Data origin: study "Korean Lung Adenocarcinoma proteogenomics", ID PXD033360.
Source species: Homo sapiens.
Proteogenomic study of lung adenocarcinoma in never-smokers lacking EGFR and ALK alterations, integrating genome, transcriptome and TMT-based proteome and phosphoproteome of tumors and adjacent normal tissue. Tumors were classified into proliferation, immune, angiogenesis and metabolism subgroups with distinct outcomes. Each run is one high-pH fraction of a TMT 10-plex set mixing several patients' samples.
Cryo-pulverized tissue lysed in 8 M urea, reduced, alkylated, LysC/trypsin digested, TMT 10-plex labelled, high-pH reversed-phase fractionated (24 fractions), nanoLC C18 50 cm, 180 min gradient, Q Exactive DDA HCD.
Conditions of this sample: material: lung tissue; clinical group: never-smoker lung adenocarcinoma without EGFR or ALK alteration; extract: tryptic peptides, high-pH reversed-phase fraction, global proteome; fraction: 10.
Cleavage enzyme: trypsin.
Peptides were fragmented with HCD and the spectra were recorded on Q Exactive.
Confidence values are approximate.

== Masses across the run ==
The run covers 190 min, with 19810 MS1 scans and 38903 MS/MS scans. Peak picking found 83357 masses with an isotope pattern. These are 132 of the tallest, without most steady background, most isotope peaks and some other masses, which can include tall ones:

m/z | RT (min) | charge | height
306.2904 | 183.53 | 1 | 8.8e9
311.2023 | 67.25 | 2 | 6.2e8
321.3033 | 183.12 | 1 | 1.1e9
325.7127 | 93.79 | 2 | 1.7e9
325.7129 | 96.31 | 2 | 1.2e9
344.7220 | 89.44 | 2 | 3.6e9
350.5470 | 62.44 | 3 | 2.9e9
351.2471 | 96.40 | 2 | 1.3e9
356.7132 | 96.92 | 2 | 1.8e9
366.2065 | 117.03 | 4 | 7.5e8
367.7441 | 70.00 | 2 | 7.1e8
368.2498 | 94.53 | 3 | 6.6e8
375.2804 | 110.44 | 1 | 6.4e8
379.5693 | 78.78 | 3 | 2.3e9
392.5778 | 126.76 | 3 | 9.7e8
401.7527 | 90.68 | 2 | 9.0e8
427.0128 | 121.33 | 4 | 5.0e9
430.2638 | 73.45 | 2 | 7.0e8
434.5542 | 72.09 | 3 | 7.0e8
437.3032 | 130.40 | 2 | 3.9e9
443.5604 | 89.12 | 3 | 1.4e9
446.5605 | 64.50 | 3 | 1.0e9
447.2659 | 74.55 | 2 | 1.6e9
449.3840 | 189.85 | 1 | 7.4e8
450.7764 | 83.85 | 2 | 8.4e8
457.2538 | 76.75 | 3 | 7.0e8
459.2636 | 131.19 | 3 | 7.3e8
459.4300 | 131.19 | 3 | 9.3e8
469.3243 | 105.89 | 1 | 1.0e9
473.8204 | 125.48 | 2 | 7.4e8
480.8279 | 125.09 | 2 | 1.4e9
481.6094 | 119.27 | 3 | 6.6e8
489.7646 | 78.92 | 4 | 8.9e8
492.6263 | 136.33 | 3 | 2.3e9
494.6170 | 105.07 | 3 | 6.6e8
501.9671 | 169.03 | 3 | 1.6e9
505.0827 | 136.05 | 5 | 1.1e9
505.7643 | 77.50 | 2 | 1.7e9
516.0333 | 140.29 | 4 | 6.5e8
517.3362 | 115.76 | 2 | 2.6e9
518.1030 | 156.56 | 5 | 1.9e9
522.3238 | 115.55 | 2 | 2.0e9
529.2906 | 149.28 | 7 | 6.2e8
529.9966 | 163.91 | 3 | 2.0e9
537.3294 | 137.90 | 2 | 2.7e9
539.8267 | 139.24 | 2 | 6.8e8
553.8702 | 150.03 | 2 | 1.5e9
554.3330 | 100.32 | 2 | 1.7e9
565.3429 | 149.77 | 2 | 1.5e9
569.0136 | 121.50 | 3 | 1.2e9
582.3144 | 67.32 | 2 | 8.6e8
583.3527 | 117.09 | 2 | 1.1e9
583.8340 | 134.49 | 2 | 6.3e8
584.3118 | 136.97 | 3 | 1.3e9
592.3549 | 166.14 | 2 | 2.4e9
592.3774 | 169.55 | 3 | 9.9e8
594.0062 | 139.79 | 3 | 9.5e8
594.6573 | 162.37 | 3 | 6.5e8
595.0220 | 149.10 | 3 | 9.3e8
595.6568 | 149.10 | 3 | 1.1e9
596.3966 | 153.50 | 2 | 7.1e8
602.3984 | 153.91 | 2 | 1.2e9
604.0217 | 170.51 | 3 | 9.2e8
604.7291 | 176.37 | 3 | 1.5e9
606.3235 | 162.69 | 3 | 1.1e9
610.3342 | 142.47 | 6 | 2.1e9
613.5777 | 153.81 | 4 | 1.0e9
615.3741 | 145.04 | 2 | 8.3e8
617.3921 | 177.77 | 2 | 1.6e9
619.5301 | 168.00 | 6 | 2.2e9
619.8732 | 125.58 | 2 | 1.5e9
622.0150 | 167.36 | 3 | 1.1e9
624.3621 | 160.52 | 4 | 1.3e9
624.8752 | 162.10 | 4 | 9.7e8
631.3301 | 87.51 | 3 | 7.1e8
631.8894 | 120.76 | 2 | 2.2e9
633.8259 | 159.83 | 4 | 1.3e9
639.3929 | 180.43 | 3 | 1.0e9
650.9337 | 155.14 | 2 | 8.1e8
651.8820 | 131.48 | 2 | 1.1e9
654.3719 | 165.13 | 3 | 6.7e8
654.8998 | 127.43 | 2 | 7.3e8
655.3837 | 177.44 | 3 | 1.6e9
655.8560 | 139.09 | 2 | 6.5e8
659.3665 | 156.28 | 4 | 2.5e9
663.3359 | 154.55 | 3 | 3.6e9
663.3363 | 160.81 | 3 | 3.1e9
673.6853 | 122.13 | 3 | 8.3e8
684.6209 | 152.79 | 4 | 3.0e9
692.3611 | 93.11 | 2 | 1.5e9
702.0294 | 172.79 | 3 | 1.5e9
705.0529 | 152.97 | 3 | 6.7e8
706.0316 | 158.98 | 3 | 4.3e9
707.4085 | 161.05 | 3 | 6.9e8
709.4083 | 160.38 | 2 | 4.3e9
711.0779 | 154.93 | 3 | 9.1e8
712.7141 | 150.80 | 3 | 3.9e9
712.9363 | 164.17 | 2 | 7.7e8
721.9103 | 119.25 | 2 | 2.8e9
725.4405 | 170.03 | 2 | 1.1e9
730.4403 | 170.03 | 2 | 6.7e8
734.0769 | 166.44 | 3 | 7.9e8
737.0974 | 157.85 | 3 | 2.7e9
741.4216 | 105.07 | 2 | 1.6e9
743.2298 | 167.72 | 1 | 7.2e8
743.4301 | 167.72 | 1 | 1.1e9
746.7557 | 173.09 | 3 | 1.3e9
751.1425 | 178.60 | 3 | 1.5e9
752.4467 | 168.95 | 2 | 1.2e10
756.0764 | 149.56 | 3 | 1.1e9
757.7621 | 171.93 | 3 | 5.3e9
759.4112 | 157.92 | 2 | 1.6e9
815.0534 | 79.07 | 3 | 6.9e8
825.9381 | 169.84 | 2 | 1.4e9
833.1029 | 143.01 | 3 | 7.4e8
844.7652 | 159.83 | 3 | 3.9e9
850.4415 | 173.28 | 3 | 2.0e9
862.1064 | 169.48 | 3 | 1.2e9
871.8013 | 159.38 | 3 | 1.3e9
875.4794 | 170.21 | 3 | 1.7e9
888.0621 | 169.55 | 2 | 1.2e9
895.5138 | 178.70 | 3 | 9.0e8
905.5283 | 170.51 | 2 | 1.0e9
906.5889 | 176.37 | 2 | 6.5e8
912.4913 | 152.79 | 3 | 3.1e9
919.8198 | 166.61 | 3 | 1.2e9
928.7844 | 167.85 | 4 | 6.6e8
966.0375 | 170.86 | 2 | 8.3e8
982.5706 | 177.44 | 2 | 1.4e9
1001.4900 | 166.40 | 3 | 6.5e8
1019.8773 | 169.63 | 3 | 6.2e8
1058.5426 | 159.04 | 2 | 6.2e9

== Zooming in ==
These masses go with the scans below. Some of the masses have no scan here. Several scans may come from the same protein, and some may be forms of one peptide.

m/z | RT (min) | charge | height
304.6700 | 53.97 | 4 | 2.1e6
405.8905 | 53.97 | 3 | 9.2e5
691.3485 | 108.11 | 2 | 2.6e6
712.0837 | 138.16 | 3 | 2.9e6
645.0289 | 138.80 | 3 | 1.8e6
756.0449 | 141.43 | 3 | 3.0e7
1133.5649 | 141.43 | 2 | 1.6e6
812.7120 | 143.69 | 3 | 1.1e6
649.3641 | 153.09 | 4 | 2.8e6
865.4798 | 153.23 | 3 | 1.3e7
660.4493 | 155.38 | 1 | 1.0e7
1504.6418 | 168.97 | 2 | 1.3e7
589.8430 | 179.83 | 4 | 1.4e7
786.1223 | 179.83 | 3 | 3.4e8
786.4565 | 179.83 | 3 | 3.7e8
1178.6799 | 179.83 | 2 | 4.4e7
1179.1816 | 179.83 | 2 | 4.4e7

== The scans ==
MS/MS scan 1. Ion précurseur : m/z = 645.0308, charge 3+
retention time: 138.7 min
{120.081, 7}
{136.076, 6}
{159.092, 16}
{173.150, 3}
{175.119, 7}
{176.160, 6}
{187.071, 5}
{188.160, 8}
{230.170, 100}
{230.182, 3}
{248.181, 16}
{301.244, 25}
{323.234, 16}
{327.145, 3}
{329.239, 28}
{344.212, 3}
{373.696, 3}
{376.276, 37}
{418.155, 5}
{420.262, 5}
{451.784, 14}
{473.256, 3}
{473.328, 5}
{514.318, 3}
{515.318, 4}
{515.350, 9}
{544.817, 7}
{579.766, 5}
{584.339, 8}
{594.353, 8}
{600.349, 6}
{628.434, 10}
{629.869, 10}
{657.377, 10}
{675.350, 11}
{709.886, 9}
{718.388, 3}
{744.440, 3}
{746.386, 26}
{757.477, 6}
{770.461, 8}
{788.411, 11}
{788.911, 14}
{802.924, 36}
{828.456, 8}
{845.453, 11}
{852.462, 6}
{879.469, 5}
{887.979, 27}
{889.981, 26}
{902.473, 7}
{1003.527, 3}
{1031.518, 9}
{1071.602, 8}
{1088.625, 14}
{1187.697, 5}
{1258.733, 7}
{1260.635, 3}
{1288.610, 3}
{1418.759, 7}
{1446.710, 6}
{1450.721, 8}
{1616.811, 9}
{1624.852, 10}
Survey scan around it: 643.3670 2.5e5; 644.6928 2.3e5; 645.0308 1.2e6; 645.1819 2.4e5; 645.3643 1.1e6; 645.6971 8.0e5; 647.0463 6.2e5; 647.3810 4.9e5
Candidates, best first: {"[TMT6plex]-VWC[Carbamidomethyl]AVGEQELRK[TMT6plex]": "secure"}
Protein: Lactotransferrin (LTF, P02788)
What each peak is:
{120.081, 7} "?"
{136.076, 6} "?"
{159.092, 16} "Imm-W"
{173.150, 3} "?"
{175.119, 7} "?"
{176.160, 6} "?"
{187.071, 5} "int. GE"
{188.160, 8} "?"
{230.170, 100} "cleaved tag"
{230.182, 3} "?"
{248.181, 16} "?"
{301.244, 25} "a1"
{323.234, 16} "y3++"
{327.145, 3} "?"
{329.239, 28} "b1"
{344.212, 3} "?"
{373.696, 3} "?"
{376.276, 37} "y1"
{418.155, 5} "int. WC[Carbamidomethyl]A"
{420.262, 5} "?"
{451.784, 14} "y5++"
{473.256, 3} "?"
{473.328, 5} "?"
{514.318, 3} "?"
{515.318, 4} "b2"
{515.350, 9} "y2-NH3"
{544.817, 7} "y7++"
{579.766, 5} "?"
{584.339, 8} "?"
{594.353, 8} "y8++"
{600.349, 6} "?"
{628.434, 10} "y3-NH3"
{629.869, 10} "y9++"
{657.377, 10} "?"
{675.350, 11} "b3"
{709.886, 9} "y10++"
{718.388, 3} "a4"
{744.440, 3} "?"
{746.386, 26} "b4"
{757.477, 6} "y4-NH3"
{770.461, 8} "?"
{788.411, 11} "?"
{788.911, 14} "?"
{802.924, 36} "y11++"
{828.456, 8} "?"
{845.453, 11} "b5"
{852.462, 6} "?"
{879.469, 5} "?"
{887.979, 27} "?"
{889.981, 26} "?"
{902.473, 7} "b6"
{1003.527, 3} "a7"
{1031.518, 9} "b7"
{1071.602, 8} "y7-NH3"
{1088.625, 14} "y7"
{1187.697, 5} "y8"
{1258.733, 7} "y9"
{1260.635, 3} "?"
{1288.610, 3} "b9"
{1418.759, 7} "y10"
{1446.710, 6} "?"
{1450.721, 8} "?"
{1616.811, 9} "?"
{1624.852, 10} "?"

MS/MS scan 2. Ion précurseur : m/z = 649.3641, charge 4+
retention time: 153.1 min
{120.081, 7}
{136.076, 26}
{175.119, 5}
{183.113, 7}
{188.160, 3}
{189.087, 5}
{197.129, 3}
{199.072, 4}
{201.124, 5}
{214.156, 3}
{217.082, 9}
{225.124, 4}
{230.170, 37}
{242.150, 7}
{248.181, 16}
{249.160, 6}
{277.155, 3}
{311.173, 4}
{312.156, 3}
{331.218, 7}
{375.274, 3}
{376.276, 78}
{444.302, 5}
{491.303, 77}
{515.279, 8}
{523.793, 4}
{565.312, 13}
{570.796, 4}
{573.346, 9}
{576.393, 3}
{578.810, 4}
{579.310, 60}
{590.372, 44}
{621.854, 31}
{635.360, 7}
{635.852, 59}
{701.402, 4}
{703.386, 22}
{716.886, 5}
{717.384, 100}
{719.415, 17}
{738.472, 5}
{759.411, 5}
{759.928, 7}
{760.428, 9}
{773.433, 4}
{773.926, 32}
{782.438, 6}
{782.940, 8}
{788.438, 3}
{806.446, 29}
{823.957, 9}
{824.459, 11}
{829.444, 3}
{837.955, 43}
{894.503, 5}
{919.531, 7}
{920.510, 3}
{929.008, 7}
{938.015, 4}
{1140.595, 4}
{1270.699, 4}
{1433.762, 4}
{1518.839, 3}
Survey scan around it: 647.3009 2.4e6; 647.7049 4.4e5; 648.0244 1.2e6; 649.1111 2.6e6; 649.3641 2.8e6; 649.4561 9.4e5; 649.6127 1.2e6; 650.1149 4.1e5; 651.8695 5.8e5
Candidates, best first: {"[TMT6plex]-TLEGERNQIYIQLSEVDK[TMT6plex] with an M+1 precursor": "secure"}
Protein: Melanoma inhibitory activity protein 2 (MIA2, Q96PC5) (or a close relative)
What each peak is:
{120.081, 7} "?"
{136.076, 26} "Imm-Y"
{175.119, 5} "?"
{183.113, 7} "int. LS-H2O"
{188.160, 3} "?"
{189.087, 5} "int. SE-CO"
{197.129, 3} "?"
{199.072, 4} "int. SE-H2O"
{201.124, 5} "int. LS"
{214.156, 3} "int. QI-CO"
{217.082, 9} "int. SE"
{225.124, 4} "?"
{230.170, 37} "cleaved tag"
{242.150, 7} "int. QI"
{248.181, 16} "?"
{249.160, 6} "int. IY-CO"
{277.155, 3} "int. IY"
{311.173, 4} "?"
{312.156, 3} "?"
{331.218, 7} "b1"
{375.274, 3} "?"
{376.276, 78} "y1"
{444.302, 5} "b2"
{491.303, 77} "y2"
{515.279, 8} "b7++"
{523.793, 4} "?"
{565.312, 13} "?"
{570.796, 4} "b8-NH3++"
{573.346, 9} "b3"
{576.393, 3} "?"
{578.810, 4} "?"
{579.310, 60} "b8++"
{590.372, 44} "y3"
{621.854, 31} "?"
{635.360, 7} "?"
{635.852, 59} "b9++"
{701.402, 4} "y4-H2O"
{703.386, 22} "?"
{716.886, 5} "?"
{717.384, 100} "b10++"
{719.415, 17} "y4"
{738.472, 5} "?"
{759.411, 5} "b5"
{759.928, 7} "?"
{760.428, 9} "?"
{773.433, 4} "?"
{773.926, 32} "b11++"
{782.438, 6} "?"
{782.940, 8} "y11++"
{788.438, 3} "y5-H2O"
{806.446, 29} "y5"
{823.957, 9} "?"
{824.459, 11} "?"
{829.444, 3} "b12-NH3++"
{837.955, 43} "b12++"
{894.503, 5} "b13++"
{919.531, 7} "y6"
{920.510, 3} "?"
{929.008, 7} "b14-H2O++"
{938.015, 4} "b14++"
{1140.595, 4} "b8-NH3"
{1270.699, 4} "b9"
{1433.762, 4} "b10"
{1518.839, 3} "?"

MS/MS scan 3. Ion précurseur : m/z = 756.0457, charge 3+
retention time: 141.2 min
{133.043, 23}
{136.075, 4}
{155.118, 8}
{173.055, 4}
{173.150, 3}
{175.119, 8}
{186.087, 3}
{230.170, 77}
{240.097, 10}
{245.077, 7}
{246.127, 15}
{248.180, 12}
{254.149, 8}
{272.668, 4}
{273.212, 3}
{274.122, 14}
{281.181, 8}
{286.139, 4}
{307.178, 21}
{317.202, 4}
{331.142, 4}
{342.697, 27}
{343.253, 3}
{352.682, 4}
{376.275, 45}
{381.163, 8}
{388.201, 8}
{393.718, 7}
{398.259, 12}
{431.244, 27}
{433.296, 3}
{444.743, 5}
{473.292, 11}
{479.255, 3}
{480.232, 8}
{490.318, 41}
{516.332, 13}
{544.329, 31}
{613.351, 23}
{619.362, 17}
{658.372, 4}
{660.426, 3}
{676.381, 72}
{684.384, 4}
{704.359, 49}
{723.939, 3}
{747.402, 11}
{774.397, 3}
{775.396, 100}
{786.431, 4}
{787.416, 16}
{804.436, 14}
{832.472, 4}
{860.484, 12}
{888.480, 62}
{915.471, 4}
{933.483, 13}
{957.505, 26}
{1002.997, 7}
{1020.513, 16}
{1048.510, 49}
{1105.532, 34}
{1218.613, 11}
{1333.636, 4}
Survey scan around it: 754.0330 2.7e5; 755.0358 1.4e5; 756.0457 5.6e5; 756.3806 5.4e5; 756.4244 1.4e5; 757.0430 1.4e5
Candidates, best first: {"[TMT6plex]-SNLC[Carbamidomethyl]ALC[Carbamidomethyl]IGDEQGENK[TMT6plex]": "secure"}
Protein: Lactotransferrin (LTF, P02788)
What each peak is:
{133.043, 23} "Imm-C(cam)"
{136.075, 4} "?"
{155.118, 8} "?"
{173.055, 4} "int. GD"
{173.150, 3} "?"
{175.119, 8} "?"
{186.087, 3} "int. QG"
{230.170, 77} "cleaved tag"
{240.097, 10} "?"
{245.077, 7} "int. DE"
{246.127, 15} "int. LC[Carbamidomethyl]-CO"
{248.180, 12} "?"
{254.149, 8} "?"
{272.668, 4} "?"
{273.212, 3} "?"
{274.122, 14} "int. LC[Carbamidomethyl]"
{281.181, 8} "?"
{286.139, 4} "int. IGD"
{307.178, 21} "?"
{317.202, 4} "b1"
{331.142, 4} "int. C[Carbamidomethyl]IG"
{342.697, 27} "?"
{343.253, 3} "?"
{352.682, 4} "?"
{376.275, 45} "y1"
{381.163, 8} "?"
{388.201, 8} "?"
{393.718, 7} "y5-H2O++"
{398.259, 12} "?"
{431.244, 27} "b2"
{433.296, 3} "?"
{444.743, 5} "?"
{473.292, 11} "y2-NH3"
{479.255, 3} "?"
{480.232, 8} "?"
{490.318, 41} "y2"
{516.332, 13} "a3"
{544.329, 31} "b3"
{613.351, 23} "?"
{619.362, 17} "y3"
{658.372, 4} "y4-H2O"
{660.426, 3} "?"
{676.381, 72} "y4"
{684.384, 4} "?"
{704.359, 49} "b4"
{723.939, 3} "?"
{747.402, 11} "a5"
{774.397, 3} "?"
{775.396, 100} "b5"
{786.431, 4} "y5-H2O"
{787.416, 16} "y5-NH3"
{804.436, 14} "y5"
{832.472, 4} "?"
{860.484, 12} "a6"
{888.480, 62} "b6"
{915.471, 4} "y6-H2O"
{933.483, 13} "y6"
{957.505, 26} "?"
{1002.997, 7} "?"
{1020.513, 16} "a7"
{1048.510, 49} "b7"
{1105.532, 34} "y8"
{1218.613, 11} "b9"
{1333.636, 4} "b10"

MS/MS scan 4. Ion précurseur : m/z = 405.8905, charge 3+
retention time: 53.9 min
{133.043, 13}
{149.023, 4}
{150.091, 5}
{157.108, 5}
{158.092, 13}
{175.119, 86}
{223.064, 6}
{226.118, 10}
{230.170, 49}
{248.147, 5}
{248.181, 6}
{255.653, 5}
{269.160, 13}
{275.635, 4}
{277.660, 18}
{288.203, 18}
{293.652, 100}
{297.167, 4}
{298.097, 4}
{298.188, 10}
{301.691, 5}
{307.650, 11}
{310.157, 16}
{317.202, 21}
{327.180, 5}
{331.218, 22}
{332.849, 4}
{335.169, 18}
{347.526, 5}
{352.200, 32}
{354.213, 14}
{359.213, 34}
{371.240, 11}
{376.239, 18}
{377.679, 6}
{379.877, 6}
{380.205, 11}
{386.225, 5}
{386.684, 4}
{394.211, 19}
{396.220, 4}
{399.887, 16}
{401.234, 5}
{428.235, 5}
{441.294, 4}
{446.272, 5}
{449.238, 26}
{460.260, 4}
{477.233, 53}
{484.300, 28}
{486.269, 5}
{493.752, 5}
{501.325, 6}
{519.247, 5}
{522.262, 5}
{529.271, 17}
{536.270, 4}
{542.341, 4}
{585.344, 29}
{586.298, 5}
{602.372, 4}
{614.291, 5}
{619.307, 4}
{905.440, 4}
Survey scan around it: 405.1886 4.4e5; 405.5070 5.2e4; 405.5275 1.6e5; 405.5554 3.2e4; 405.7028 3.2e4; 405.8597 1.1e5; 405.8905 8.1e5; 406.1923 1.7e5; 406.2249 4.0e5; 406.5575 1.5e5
Candidates, best first: {"[TMT6plex]-SC[Carbamidomethyl]HTGLRR": "secure"}
Protein: Lactotransferrin (LTF, P02788)
What each peak is:
{133.043, 13} "Imm-C(cam)"
{149.023, 4} "?"
{150.091, 5} "?"
{157.108, 5} "y1-H2O"
{158.092, 13} "y1-NH3"
{175.119, 86} "y1"
{223.064, 6} "?"
{226.118, 10} "?"
{230.170, 49} "cleaved tag"
{248.147, 5} "?"
{248.181, 6} "?"
{255.653, 5} "?"
{269.160, 13} "?"
{275.635, 4} "?"
{277.660, 18} "?"
{288.203, 18} "?"
{293.652, 100} "?"
{297.167, 4} "?"
{298.097, 4} "?"
{298.188, 10} "?"
{301.691, 5} "y5++"
{307.650, 11} "b3++"
{310.157, 16} "?"
{317.202, 21} "b1"
{327.180, 5} "?"
{331.218, 22} "y2"
{332.849, 4} "?"
{335.169, 18} "?"
{347.526, 5} "?"
{352.200, 32} "?"
{354.213, 14} "?"
{359.213, 34} "?"
{371.240, 11} "?"
{376.239, 18} "?"
{377.679, 6} "b5-H2O++"
{379.877, 6} "?"
{380.205, 11} "?"
{386.225, 5} "?"
{386.684, 4} "b5++"
{394.211, 19} "?"
{396.220, 4} "?"
{399.887, 16} "prec-H2O+++"
{401.234, 5} "?"
{428.235, 5} "?"
{441.294, 4} "?"
{446.272, 5} "?"
{449.238, 26} "a2"
{460.260, 4} "?"
{477.233, 53} "b2"
{484.300, 28} "y4-NH3"
{486.269, 5} "?"
{493.752, 5} "?"
{501.325, 6} "y4"
{519.247, 5} "?"
{522.262, 5} "?"
{529.271, 17} "?"
{536.270, 4} "?"
{542.341, 4} "?"
{585.344, 29} "y5-NH3"
{586.298, 5} "a3"
{602.372, 4} "y5"
{614.291, 5} "b3"
{619.307, 4} "?"
{905.440, 4} "?"

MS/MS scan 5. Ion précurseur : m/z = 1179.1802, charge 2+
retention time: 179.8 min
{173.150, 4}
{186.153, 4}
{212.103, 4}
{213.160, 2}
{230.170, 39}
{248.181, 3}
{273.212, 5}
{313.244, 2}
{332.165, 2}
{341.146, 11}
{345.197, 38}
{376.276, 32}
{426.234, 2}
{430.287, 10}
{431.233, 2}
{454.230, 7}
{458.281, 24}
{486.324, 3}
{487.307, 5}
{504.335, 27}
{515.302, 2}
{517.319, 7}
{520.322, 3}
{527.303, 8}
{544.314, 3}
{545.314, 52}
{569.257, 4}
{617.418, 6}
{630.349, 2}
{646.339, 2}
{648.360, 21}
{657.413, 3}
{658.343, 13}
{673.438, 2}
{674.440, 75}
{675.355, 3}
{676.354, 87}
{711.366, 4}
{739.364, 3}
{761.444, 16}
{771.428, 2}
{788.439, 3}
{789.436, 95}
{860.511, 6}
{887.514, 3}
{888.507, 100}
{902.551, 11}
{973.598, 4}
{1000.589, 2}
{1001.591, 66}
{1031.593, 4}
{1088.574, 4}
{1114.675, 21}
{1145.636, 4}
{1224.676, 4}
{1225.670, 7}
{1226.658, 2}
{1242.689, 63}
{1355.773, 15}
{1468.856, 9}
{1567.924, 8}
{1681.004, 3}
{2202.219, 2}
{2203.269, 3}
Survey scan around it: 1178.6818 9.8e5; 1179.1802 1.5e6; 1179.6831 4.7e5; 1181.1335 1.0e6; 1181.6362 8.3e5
Candidates, best first: {"[TMT6plex]-DLSMIVLLPNEIDGLQK[TMT6plex] with an M+1 precursor": "secure"}
Protein: Serpin B3 (SERPINB3, P29508) (or a close relative)
What each peak is:
{173.150, 4} "?"
{186.153, 4} "?"
{212.103, 4} "int. PN"
{213.160, 2} "int. IV"
{230.170, 39} "cleaved tag"
{248.181, 3} "?"
{273.212, 5} "?"
{313.244, 2} "?"
{332.165, 2} "int. LSM"
{341.146, 11} "int. PNE"
{345.197, 38} "b1"
{376.276, 32} "y1"
{426.234, 2} "?"
{430.287, 10} "a2"
{431.233, 2} "int. SMIV"
{454.230, 7} "int. LPNE"
{458.281, 24} "b2"
{486.324, 3} "y2-H2O"
{487.307, 5} "y2-NH3"
{504.335, 27} "y2"
{515.302, 2} "?"
{517.319, 7} "a3"
{520.322, 3} "?"
{527.303, 8} "b3-H2O"
{544.314, 3} "?"
{545.314, 52} "b3"
{569.257, 4} "int. PNEID"
{617.418, 6} "y3"
{630.349, 2} "?"
{646.339, 2} "?"
{648.360, 21} "a4"
{657.413, 3} "y4-NH3"
{658.343, 13} "b4-H2O"
{673.438, 2} "?"
{674.440, 75} "y4"
{675.355, 3} "?"
{676.354, 87} "b4"
{711.366, 4} "?"
{739.364, 3} "?"
{761.444, 16} "a5"
{771.428, 2} "b5-H2O"
{788.439, 3} "?"
{789.436, 95} "b5"
{860.511, 6} "a6"
{887.514, 3} "?"
{888.507, 100} "b6"
{902.551, 11} "y6"
{973.598, 4} "a7"
{1000.589, 2} "?"
{1001.591, 66} "b7"
{1031.593, 4} "y7"
{1088.574, 4} "?"
{1114.675, 21} "b8"
{1145.636, 4} "y8"
{1224.676, 4} "y9-H2O"
{1225.670, 7} "y9-NH3"
{1226.658, 2} "?"
{1242.689, 63} "y9"
{1355.773, 15} "y10"
{1468.856, 9} "y11"
{1567.924, 8} "?"
{1681.004, 3} "y13"
{2202.219, 2} "?"
{2203.269, 3} "?"

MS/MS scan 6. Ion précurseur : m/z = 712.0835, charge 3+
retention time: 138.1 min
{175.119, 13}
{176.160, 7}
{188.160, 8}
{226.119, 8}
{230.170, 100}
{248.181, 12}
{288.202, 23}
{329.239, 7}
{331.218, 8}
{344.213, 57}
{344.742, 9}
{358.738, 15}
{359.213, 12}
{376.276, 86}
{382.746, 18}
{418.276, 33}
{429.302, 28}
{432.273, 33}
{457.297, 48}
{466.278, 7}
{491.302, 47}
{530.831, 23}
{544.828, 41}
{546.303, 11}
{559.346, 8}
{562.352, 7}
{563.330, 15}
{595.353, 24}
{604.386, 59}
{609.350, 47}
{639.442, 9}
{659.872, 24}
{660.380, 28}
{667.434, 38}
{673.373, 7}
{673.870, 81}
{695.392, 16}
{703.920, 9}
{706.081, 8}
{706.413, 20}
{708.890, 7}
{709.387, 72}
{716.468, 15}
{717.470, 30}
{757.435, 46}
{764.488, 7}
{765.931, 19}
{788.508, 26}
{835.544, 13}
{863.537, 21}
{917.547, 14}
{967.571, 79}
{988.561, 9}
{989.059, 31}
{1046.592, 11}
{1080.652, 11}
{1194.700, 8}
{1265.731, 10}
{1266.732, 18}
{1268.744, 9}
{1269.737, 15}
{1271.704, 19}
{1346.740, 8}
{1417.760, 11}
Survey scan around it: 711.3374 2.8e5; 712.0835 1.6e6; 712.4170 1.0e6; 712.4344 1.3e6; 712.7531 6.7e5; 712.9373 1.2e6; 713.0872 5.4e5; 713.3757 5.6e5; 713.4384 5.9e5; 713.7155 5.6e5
Candidates, best first: {"[TMT6plex]-EK[TMT6plex]FPQEEAIIDK[TMT6plex]": "secure"}
Protein: All-trans-retinol 13,14-reductase (RETSAT, Q6NUM9)
What each peak is:
{175.119, 13} "?"
{176.160, 7} "?"
{188.160, 8} "?"
{226.119, 8} "int. PQ"
{230.170, 100} "cleaved tag"
{248.181, 12} "?"
{288.202, 23} "?"
{329.239, 7} "?"
{331.218, 8} "a1"
{344.213, 57} "?"
{344.742, 9} "?"
{358.738, 15} "b2++"
{359.213, 12} "b1"
{376.276, 86} "y1"
{382.746, 18} "?"
{418.276, 33} "?"
{429.302, 28} "?"
{432.273, 33} "b3++"
{457.297, 48} "?"
{466.278, 7} "?"
{491.302, 47} "y2"
{530.831, 23} "?"
{544.828, 41} "b5++"
{546.303, 11} "?"
{559.346, 8} "?"
{562.352, 7} "?"
{563.330, 15} "?"
{595.353, 24} "?"
{604.386, 59} "y3"
{609.350, 47} "b6++"
{639.442, 9} "?"
{659.872, 24} "?"
{660.380, 28} "?"
{667.434, 38} "?"
{673.373, 7} "?"
{673.870, 81} "b7++"
{695.392, 16} "?"
{703.920, 9} "?"
{706.081, 8} "prec-H2O+++"
{706.413, 20} "prec-NH3+++"
{708.890, 7} "?"
{709.387, 72} "b8++"
{716.468, 15} "b2"
{717.470, 30} "y4"
{757.435, 46} "?"
{764.488, 7} "?"
{765.931, 19} "b9++"
{788.508, 26} "y5"
{835.544, 13} "a3"
{863.537, 21} "b3"
{917.547, 14} "y6"
{967.571, 79} "?"
{988.561, 9} "?"
{989.059, 31} "?"
{1046.592, 11} "y7"
{1080.652, 11} "?"
{1194.700, 8} "?"
{1265.731, 10} "?"
{1266.732, 18} "?"
{1268.744, 9} "?"
{1269.737, 15} "?"
{1271.704, 19} "y9"
{1346.740, 8} "b7"
{1417.760, 11} "b8"
Probable co-eluting peptide: [TMT6plex]-NLPLPPPPPPR, charge 2, m/z 712.43; its peaks: y1 = 175.119, b2 = 457.297, y4 = 466.278, y5 = 563.330, y6 = 660.380, b4 = 667.434, y7 = 757.435, b5 = 764.488, y9 = 967.571, y10 = 1080.652

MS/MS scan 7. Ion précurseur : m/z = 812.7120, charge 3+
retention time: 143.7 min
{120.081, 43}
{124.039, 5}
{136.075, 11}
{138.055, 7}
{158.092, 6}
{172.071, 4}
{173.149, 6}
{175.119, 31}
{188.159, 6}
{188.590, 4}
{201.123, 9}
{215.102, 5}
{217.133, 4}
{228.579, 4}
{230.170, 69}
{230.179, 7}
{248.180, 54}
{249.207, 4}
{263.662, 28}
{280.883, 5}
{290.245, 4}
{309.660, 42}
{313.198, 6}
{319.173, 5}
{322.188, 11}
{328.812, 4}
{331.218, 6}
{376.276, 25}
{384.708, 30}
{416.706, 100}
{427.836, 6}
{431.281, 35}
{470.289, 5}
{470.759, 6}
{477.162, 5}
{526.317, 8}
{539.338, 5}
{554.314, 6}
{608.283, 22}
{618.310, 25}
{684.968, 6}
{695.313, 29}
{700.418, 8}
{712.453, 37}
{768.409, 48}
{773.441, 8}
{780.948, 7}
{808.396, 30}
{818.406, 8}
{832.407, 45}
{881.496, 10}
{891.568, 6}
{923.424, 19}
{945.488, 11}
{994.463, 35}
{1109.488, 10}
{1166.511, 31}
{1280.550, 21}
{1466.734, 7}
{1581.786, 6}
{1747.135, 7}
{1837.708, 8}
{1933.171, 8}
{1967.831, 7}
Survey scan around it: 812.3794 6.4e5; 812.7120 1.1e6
Candidates, best first: {"[TMT6plex]-TM[Oxidation]GM[Oxidation]VDIFNGDADLSGMTGSR": "probable"}
Protein: Serpin B3 (SERPINB3, P29508)
What each peak is:
{120.081, 43} "Imm-F"
{124.039, 5} "?"
{136.075, 11} "?"
{138.055, 7} "?"
{158.092, 6} "y1-NH3"
{172.071, 4} "?"
{173.149, 6} "?"
{175.119, 31} "y1"
{188.159, 6} "?"
{188.590, 4} "?"
{201.123, 9} "?"
{215.102, 5} "?"
{217.133, 4} "?"
{228.579, 4} "?"
{230.170, 69} "cleaved tag"
{230.179, 7} "?"
{248.180, 54} "?"
{249.207, 4} "?"
{263.662, 28} "?"
{280.883, 5} "?"
{290.245, 4} "?"
{309.660, 42} "?"
{313.198, 6} "?"
{319.173, 5} "y3"
{322.188, 11} "?"
{328.812, 4} "?"
{331.218, 6} "b1"
{376.276, 25} "?"
{384.708, 30} "?"
{416.706, 100} "?"
{427.836, 6} "?"
{431.281, 35} "?"
{470.289, 5} "?"
{470.759, 6} "?"
{477.162, 5} "?"
{526.317, 8} "?"
{539.338, 5} "?"
{554.314, 6} "?"
{608.283, 22} "y6"
{618.310, 25} "b4-CH4SO"
{684.968, 6} "?"
{695.313, 29} "y7"
{700.418, 8} "?"
{712.453, 37} "?"
{768.409, 48} "?"
{773.441, 8} "?"
{780.948, 7} "?"
{808.396, 30} "y8"
{818.406, 8} "?"
{832.407, 45} "b6-CH4SO"
{881.496, 10} "?"
{891.568, 6} "?"
{923.424, 19} "y9"
{945.488, 11} "b7-CH4SO"
{994.463, 35} "y10"
{1109.488, 10} "y11"
{1166.511, 31} "y12"
{1280.550, 21} "y13"
{1466.734, 7} "?"
{1581.786, 6} "?"
{1747.135, 7} "?"
{1837.708, 8} "?"
{1933.171, 8} "?"
{1967.831, 7} "?"

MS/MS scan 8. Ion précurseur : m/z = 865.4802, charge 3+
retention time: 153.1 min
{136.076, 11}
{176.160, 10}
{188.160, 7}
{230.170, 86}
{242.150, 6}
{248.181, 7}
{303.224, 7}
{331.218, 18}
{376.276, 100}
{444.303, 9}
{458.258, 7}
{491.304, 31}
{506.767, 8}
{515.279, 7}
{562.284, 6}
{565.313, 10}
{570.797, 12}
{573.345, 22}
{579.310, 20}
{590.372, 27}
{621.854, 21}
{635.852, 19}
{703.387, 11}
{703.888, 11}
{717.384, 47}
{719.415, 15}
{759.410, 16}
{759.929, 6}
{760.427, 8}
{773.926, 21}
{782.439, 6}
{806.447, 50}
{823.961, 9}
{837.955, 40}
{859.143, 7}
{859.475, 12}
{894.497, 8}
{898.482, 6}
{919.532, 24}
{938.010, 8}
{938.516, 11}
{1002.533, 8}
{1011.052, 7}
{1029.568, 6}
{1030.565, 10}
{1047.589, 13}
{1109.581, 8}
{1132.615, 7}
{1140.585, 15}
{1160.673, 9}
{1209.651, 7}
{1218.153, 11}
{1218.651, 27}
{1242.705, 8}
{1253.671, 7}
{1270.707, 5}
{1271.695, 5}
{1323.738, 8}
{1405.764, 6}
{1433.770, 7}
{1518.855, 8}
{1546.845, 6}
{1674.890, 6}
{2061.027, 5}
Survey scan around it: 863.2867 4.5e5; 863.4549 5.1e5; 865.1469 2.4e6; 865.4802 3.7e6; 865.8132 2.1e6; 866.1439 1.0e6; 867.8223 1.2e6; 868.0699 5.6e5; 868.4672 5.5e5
Candidates, best first: {"[TMT6plex]-TLEGERNQIYIQLSEVDK[TMT6plex] with an M+1 precursor": "secure"}
Protein: Melanoma inhibitory activity protein 2 (MIA2, Q96PC5) (or a close relative)
What each peak is:
{136.076, 11} "Imm-Y"
{176.160, 10} "?"
{188.160, 7} "?"
{230.170, 86} "cleaved tag"
{242.150, 6} "int. QI"
{248.181, 7} "?"
{303.224, 7} "a1"
{331.218, 18} "b1"
{376.276, 100} "y1"
{444.303, 9} "b2"
{458.258, 7} "b6++"
{491.304, 31} "y2"
{506.767, 8} "b7-NH3++"
{515.279, 7} "b7++"
{562.284, 6} "?"
{565.313, 10} "?"
{570.797, 12} "b8-NH3++"
{573.345, 22} "b3"
{579.310, 20} "b8++"
{590.372, 27} "y3"
{621.854, 21} "?"
{635.852, 19} "b9++"
{703.387, 11} "?"
{703.888, 11} "?"
{717.384, 47} "b10++"
{719.415, 15} "y4"
{759.410, 16} "b5"
{759.929, 6} "?"
{760.427, 8} "?"
{773.926, 21} "b11++"
{782.439, 6} "?"
{806.447, 50} "y5"
{823.961, 9} "?"
{837.955, 40} "b12++"
{859.143, 7} "prec-H2O+++"
{859.475, 12} "prec-NH3+++"
{894.497, 8} "b13++"
{898.482, 6} "b6-NH3"
{919.532, 24} "y6"
{938.010, 8} "b14++"
{938.516, 11} "b14++ 13C"
{1002.533, 8} "b15++"
{1011.052, 7} "y15++"
{1029.568, 6} "?"
{1030.565, 10} "y7-NH3"
{1047.589, 13} "y7"
{1109.581, 8} "b17++"
{1132.615, 7} "?"
{1140.585, 15} "b8-NH3"
{1160.673, 9} "y8"
{1209.651, 7} "?"
{1218.153, 11} "?"
{1218.651, 27} "?"
{1242.705, 8} "a9"
{1253.671, 7} "b9-NH3"
{1270.707, 5} "b9"
{1271.695, 5} "?"
{1323.738, 8} "y9"
{1405.764, 6} "a10"
{1433.770, 7} "b10"
{1518.855, 8} "a11"
{1546.845, 6} "b11"
{1674.890, 6} "b12"
{2061.027, 5} "?"

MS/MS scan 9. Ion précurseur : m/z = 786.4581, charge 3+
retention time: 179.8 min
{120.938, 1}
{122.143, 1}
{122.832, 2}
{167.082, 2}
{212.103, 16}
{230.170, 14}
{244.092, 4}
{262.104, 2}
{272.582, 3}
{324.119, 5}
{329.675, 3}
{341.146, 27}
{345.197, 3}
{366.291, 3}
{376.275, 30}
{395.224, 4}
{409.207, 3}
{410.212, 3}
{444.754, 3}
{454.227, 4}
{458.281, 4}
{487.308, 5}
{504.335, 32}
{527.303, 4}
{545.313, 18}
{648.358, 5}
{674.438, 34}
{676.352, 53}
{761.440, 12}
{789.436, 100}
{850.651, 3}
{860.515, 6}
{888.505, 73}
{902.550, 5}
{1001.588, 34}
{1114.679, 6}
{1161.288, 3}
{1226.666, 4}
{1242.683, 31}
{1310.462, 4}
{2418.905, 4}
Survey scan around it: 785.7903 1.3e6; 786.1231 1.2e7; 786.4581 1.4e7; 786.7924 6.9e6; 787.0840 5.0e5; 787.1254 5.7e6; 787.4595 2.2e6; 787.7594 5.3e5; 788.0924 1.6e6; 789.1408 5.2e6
Candidates, best first: {"[TMT6plex]-DLSMIVLLPNEIDGLQK[TMT6plex] with an M+1 precursor": "secure"}
Protein: Serpin B3 (SERPINB3, P29508) (or a close relative)
What each peak is:
{120.938, 1} "?"
{122.143, 1} "?"
{122.832, 2} "?"
{167.082, 2} "?"
{212.103, 16} "int. PN"
{230.170, 14} "cleaved tag"
{244.092, 4} "int. NE"
{262.104, 2} "?"
{272.582, 3} "?"
{324.119, 5} "?"
{329.675, 3} "?"
{341.146, 27} "int. PNE"
{345.197, 3} "b1"
{366.291, 3} "?"
{376.275, 30} "y1"
{395.224, 4} "?"
{409.207, 3} "?"
{410.212, 3} "?"
{444.754, 3} "?"
{454.227, 4} "int. LPNE"
{458.281, 4} "b2"
{487.308, 5} "y2-NH3"
{504.335, 32} "y2"
{527.303, 4} "b3-H2O"
{545.313, 18} "b3"
{648.358, 5} "a4"
{674.438, 34} "y4"
{676.352, 53} "b4"
{761.440, 12} "a5"
{789.436, 100} "b5"
{850.651, 3} "?"
{860.515, 6} "a6"
{888.505, 73} "b6"
{902.550, 5} "y6"
{1001.588, 34} "b7"
{1114.679, 6} "b8"
{1161.288, 3} "?"
{1226.666, 4} "?"
{1242.683, 31} "y9"
{1310.462, 4} "?"
{2418.905, 4} "?"

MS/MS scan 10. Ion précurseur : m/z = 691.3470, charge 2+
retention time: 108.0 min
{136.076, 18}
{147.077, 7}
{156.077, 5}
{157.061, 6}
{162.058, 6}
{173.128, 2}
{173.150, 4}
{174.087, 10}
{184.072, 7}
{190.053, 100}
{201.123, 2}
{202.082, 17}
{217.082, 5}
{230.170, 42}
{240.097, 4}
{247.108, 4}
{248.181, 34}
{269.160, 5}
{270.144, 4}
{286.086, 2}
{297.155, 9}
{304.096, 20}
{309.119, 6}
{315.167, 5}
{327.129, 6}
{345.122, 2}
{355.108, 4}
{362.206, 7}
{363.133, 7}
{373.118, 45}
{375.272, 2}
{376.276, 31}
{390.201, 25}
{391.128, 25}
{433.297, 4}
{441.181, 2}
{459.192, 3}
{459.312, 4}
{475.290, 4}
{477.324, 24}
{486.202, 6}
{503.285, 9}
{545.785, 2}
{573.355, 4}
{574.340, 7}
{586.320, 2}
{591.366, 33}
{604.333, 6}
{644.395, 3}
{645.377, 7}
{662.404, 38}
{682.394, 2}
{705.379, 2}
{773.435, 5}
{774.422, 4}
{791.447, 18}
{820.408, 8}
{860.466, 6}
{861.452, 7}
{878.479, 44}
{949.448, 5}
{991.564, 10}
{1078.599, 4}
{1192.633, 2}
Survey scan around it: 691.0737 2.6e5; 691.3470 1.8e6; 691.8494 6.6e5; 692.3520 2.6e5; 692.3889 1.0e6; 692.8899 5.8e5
Candidates, best first: {"[Acetyl]-M[Oxidation]NSLSEANTK[TMT6plex]": "secure"}
Protein: Serpin B3 (SERPINB3, P29508) (or a close relative)
What each peak is:
{136.076, 18} "?"
{147.077, 7} "?"
{156.077, 5} "?"
{157.061, 6} "?"
{162.058, 6} "a1"
{173.128, 2} "int. SL-CO"
{173.150, 4} "?"
{174.087, 10} "int. NS-CO"
{184.072, 7} "int. NS-H2O"
{190.053, 100} "b1"
{201.123, 2} "int. SL"
{202.082, 17} "int. NS"
{217.082, 5} "int. SE"
{230.170, 42} "cleaved tag"
{240.097, 4} "b2-CH4SO"
{247.108, 4} "?"
{248.181, 34} "?"
{269.160, 5} "?"
{270.144, 4} "?"
{286.086, 2} "b2-H2O"
{297.155, 9} "int. NSL-H2O"
{304.096, 20} "b2"
{309.119, 6} "?"
{315.167, 5} "int. NSL"
{327.129, 6} "b3-CH4SO"
{345.122, 2} "?"
{355.108, 4} "?"
{362.206, 7} "?"
{363.133, 7} "a3"
{373.118, 45} "b3-H2O"
{375.272, 2} "?"
{376.276, 31} "y1"
{390.201, 25} "?"
{391.128, 25} "b3"
{433.297, 4} "?"
{441.181, 2} "?"
{459.192, 3} "?"
{459.312, 4} "y2-H2O"
{475.290, 4} "?"
{477.324, 24} "y2"
{486.202, 6} "b4-H2O"
{503.285, 9} "?"
{545.785, 2} "?"
{573.355, 4} "y3-H2O"
{574.340, 7} "y3-NH3"
{586.320, 2} "?"
{591.366, 33} "y3"
{604.333, 6} "?"
{644.395, 3} "y4-H2O"
{645.377, 7} "y4-NH3"
{662.404, 38} "y4"
{682.394, 2} "?"
{705.379, 2} "?"
{773.435, 5} "y5-H2O"
{774.422, 4} "y5-NH3"
{791.447, 18} "y5"
{820.408, 8} "?"
{860.466, 6} "y6-H2O"
{861.452, 7} "y6-NH3"
{878.479, 44} "y6"
{949.448, 5} "?"
{991.564, 10} "y7"
{1078.599, 4} "y8"
{1192.633, 2} "y9"

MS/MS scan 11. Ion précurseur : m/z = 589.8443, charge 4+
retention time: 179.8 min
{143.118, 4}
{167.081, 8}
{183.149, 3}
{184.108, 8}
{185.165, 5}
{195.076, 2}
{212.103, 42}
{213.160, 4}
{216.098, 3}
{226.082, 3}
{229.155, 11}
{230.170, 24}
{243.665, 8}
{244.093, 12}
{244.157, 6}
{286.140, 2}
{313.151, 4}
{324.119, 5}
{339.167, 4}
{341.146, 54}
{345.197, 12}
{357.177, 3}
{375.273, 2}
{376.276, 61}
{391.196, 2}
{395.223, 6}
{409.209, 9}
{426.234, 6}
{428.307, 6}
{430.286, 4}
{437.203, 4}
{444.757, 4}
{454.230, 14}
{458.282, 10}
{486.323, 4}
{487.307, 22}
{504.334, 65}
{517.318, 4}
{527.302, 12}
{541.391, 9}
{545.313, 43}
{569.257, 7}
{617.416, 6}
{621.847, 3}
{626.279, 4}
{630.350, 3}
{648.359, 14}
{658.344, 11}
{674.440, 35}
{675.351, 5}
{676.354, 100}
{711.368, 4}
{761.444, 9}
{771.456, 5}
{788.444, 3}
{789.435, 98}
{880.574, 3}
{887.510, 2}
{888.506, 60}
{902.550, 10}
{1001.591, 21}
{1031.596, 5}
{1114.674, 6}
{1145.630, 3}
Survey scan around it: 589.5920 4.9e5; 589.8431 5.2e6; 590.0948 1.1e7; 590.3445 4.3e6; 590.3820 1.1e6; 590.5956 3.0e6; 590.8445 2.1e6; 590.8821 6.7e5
Candidates, best first: {"[TMT6plex]-DLSMIVLLPNEIDGLQK[TMT6plex]": "secure"}
Protein: Serpin B3 (SERPINB3, P29508) (or a close relative)
What each peak is:
{143.118, 4} "?"
{167.081, 8} "?"
{183.149, 3} "?"
{184.108, 8} "int. PN-CO"
{185.165, 5} "int. IV-CO"
{195.076, 2} "?"
{212.103, 42} "int. PN"
{213.160, 4} "int. IV"
{216.098, 3} "int. NE-CO"
{226.082, 3} "int. NE-H2O"
{229.155, 11} "?"
{230.170, 24} "cleaved tag"
{243.665, 8} "?"
{244.093, 12} "int. NE"
{244.157, 6} "y2-NH3++"
{286.140, 2} "int. IDG"
{313.151, 4} "?"
{324.119, 5} "?"
{339.167, 4} "int. NEI-H2O"
{341.146, 54} "int. PNE"
{345.197, 12} "b1"
{357.177, 3} "int. NEI"
{375.273, 2} "?"
{376.276, 61} "y1"
{391.196, 2} "?"
{395.223, 6} "?"
{409.209, 9} "?"
{426.234, 6} "?"
{428.307, 6} "?"
{430.286, 4} "a2"
{437.203, 4} "?"
{444.757, 4} "?"
{454.230, 14} "int. LPNE"
{458.282, 10} "b2"
{486.323, 4} "y2-H2O"
{487.307, 22} "y2-NH3"
{504.334, 65} "y2"
{517.318, 4} "a3"
{527.302, 12} "b3-H2O"
{541.391, 9} "?"
{545.313, 43} "b3"
{569.257, 7} "int. PNEID"
{617.416, 6} "y3"
{621.847, 3} "y9++"
{626.279, 4} "int. PNEIDG"
{630.350, 3} "?"
{648.359, 14} "a4"
{658.344, 11} "b4-H2O"
{674.440, 35} "y4"
{675.351, 5} "?"
{676.354, 100} "b4"
{711.368, 4} "?"
{761.444, 9} "a5"
{771.456, 5} "y5-H2O"
{788.444, 3} "?"
{789.435, 98} "b5"
{880.574, 3} "?"
{887.510, 2} "?"
{888.506, 60} "b6"
{902.550, 10} "y6"
{1001.591, 21} "b7"
{1031.596, 5} "y7"
{1114.674, 6} "b8"
{1145.630, 3} "y8"

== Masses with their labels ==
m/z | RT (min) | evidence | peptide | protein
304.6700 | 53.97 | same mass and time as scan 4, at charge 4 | [TMT6plex]-SC[Carbamidomethyl]HTGLRR | LTF
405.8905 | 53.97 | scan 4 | [TMT6plex]-SC[Carbamidomethyl]HTGLRR | LTF
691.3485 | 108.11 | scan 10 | [Acetyl]-M[Oxidation]NSLSEANTK[TMT6plex] | SERPINB3 (or a close relative)
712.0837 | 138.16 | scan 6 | [TMT6plex]-EK[TMT6plex]FPQEEAIIDK[TMT6plex] | RETSAT
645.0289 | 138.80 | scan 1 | [TMT6plex]-VWC[Carbamidomethyl]AVGEQELRK[TMT6plex] | LTF
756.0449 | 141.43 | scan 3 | [TMT6plex]-SNLC[Carbamidomethyl]ALC[Carbamidomethyl]IGDEQGENK[TMT6plex] | LTF
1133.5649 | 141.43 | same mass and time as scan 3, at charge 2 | [TMT6plex]-SNLC[Carbamidomethyl]ALC[Carbamidomethyl]IGDEQGENK[TMT6plex] | LTF
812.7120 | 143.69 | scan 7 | [TMT6plex]-TM[Oxidation]GM[Oxidation]VDIFNGDADLSGMTGSR | SERPINB3
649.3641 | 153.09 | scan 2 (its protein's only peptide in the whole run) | [TMT6plex]-TLEGERNQIYIQLSEVDK[TMT6plex] with an M+1 precursor | MIA2 (or a close relative) (rests on one peptide)
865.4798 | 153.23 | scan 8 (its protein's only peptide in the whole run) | [TMT6plex]-TLEGERNQIYIQLSEVDK[TMT6plex] with an M+1 precursor | MIA2 (or a close relative) (rests on one peptide)
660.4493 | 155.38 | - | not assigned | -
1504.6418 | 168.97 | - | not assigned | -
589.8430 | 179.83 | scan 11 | [TMT6plex]-DLSMIVLLPNEIDGLQK[TMT6plex] | SERPINB3 (or a close relative)
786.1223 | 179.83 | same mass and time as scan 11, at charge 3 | [TMT6plex]-DLSMIVLLPNEIDGLQK[TMT6plex] | SERPINB3 (or a close relative)
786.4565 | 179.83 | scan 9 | [TMT6plex]-DLSMIVLLPNEIDGLQK[TMT6plex] with an M+1 precursor | SERPINB3 (or a close relative)
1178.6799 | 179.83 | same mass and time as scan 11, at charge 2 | [TMT6plex]-DLSMIVLLPNEIDGLQK[TMT6plex] | SERPINB3 (or a close relative)
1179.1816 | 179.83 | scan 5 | [TMT6plex]-DLSMIVLLPNEIDGLQK[TMT6plex] with an M+1 precursor | SERPINB3 (or a close relative)

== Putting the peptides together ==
- Scans 1, 3 and 4: 3 peptides of Lactotransferrin (LTF, P02788). These scans cover residues 133-140, 365-376 and 520-535 of its 710 residues.
- Scans 5, 7, 9, 10 and 11: 3 peptides of Serpin B3 (SERPINB3, P29508). These scans cover residues 1-10, 240-256 and 301-321 of its 390 residues. 2 of the peptides could also come from a close relative.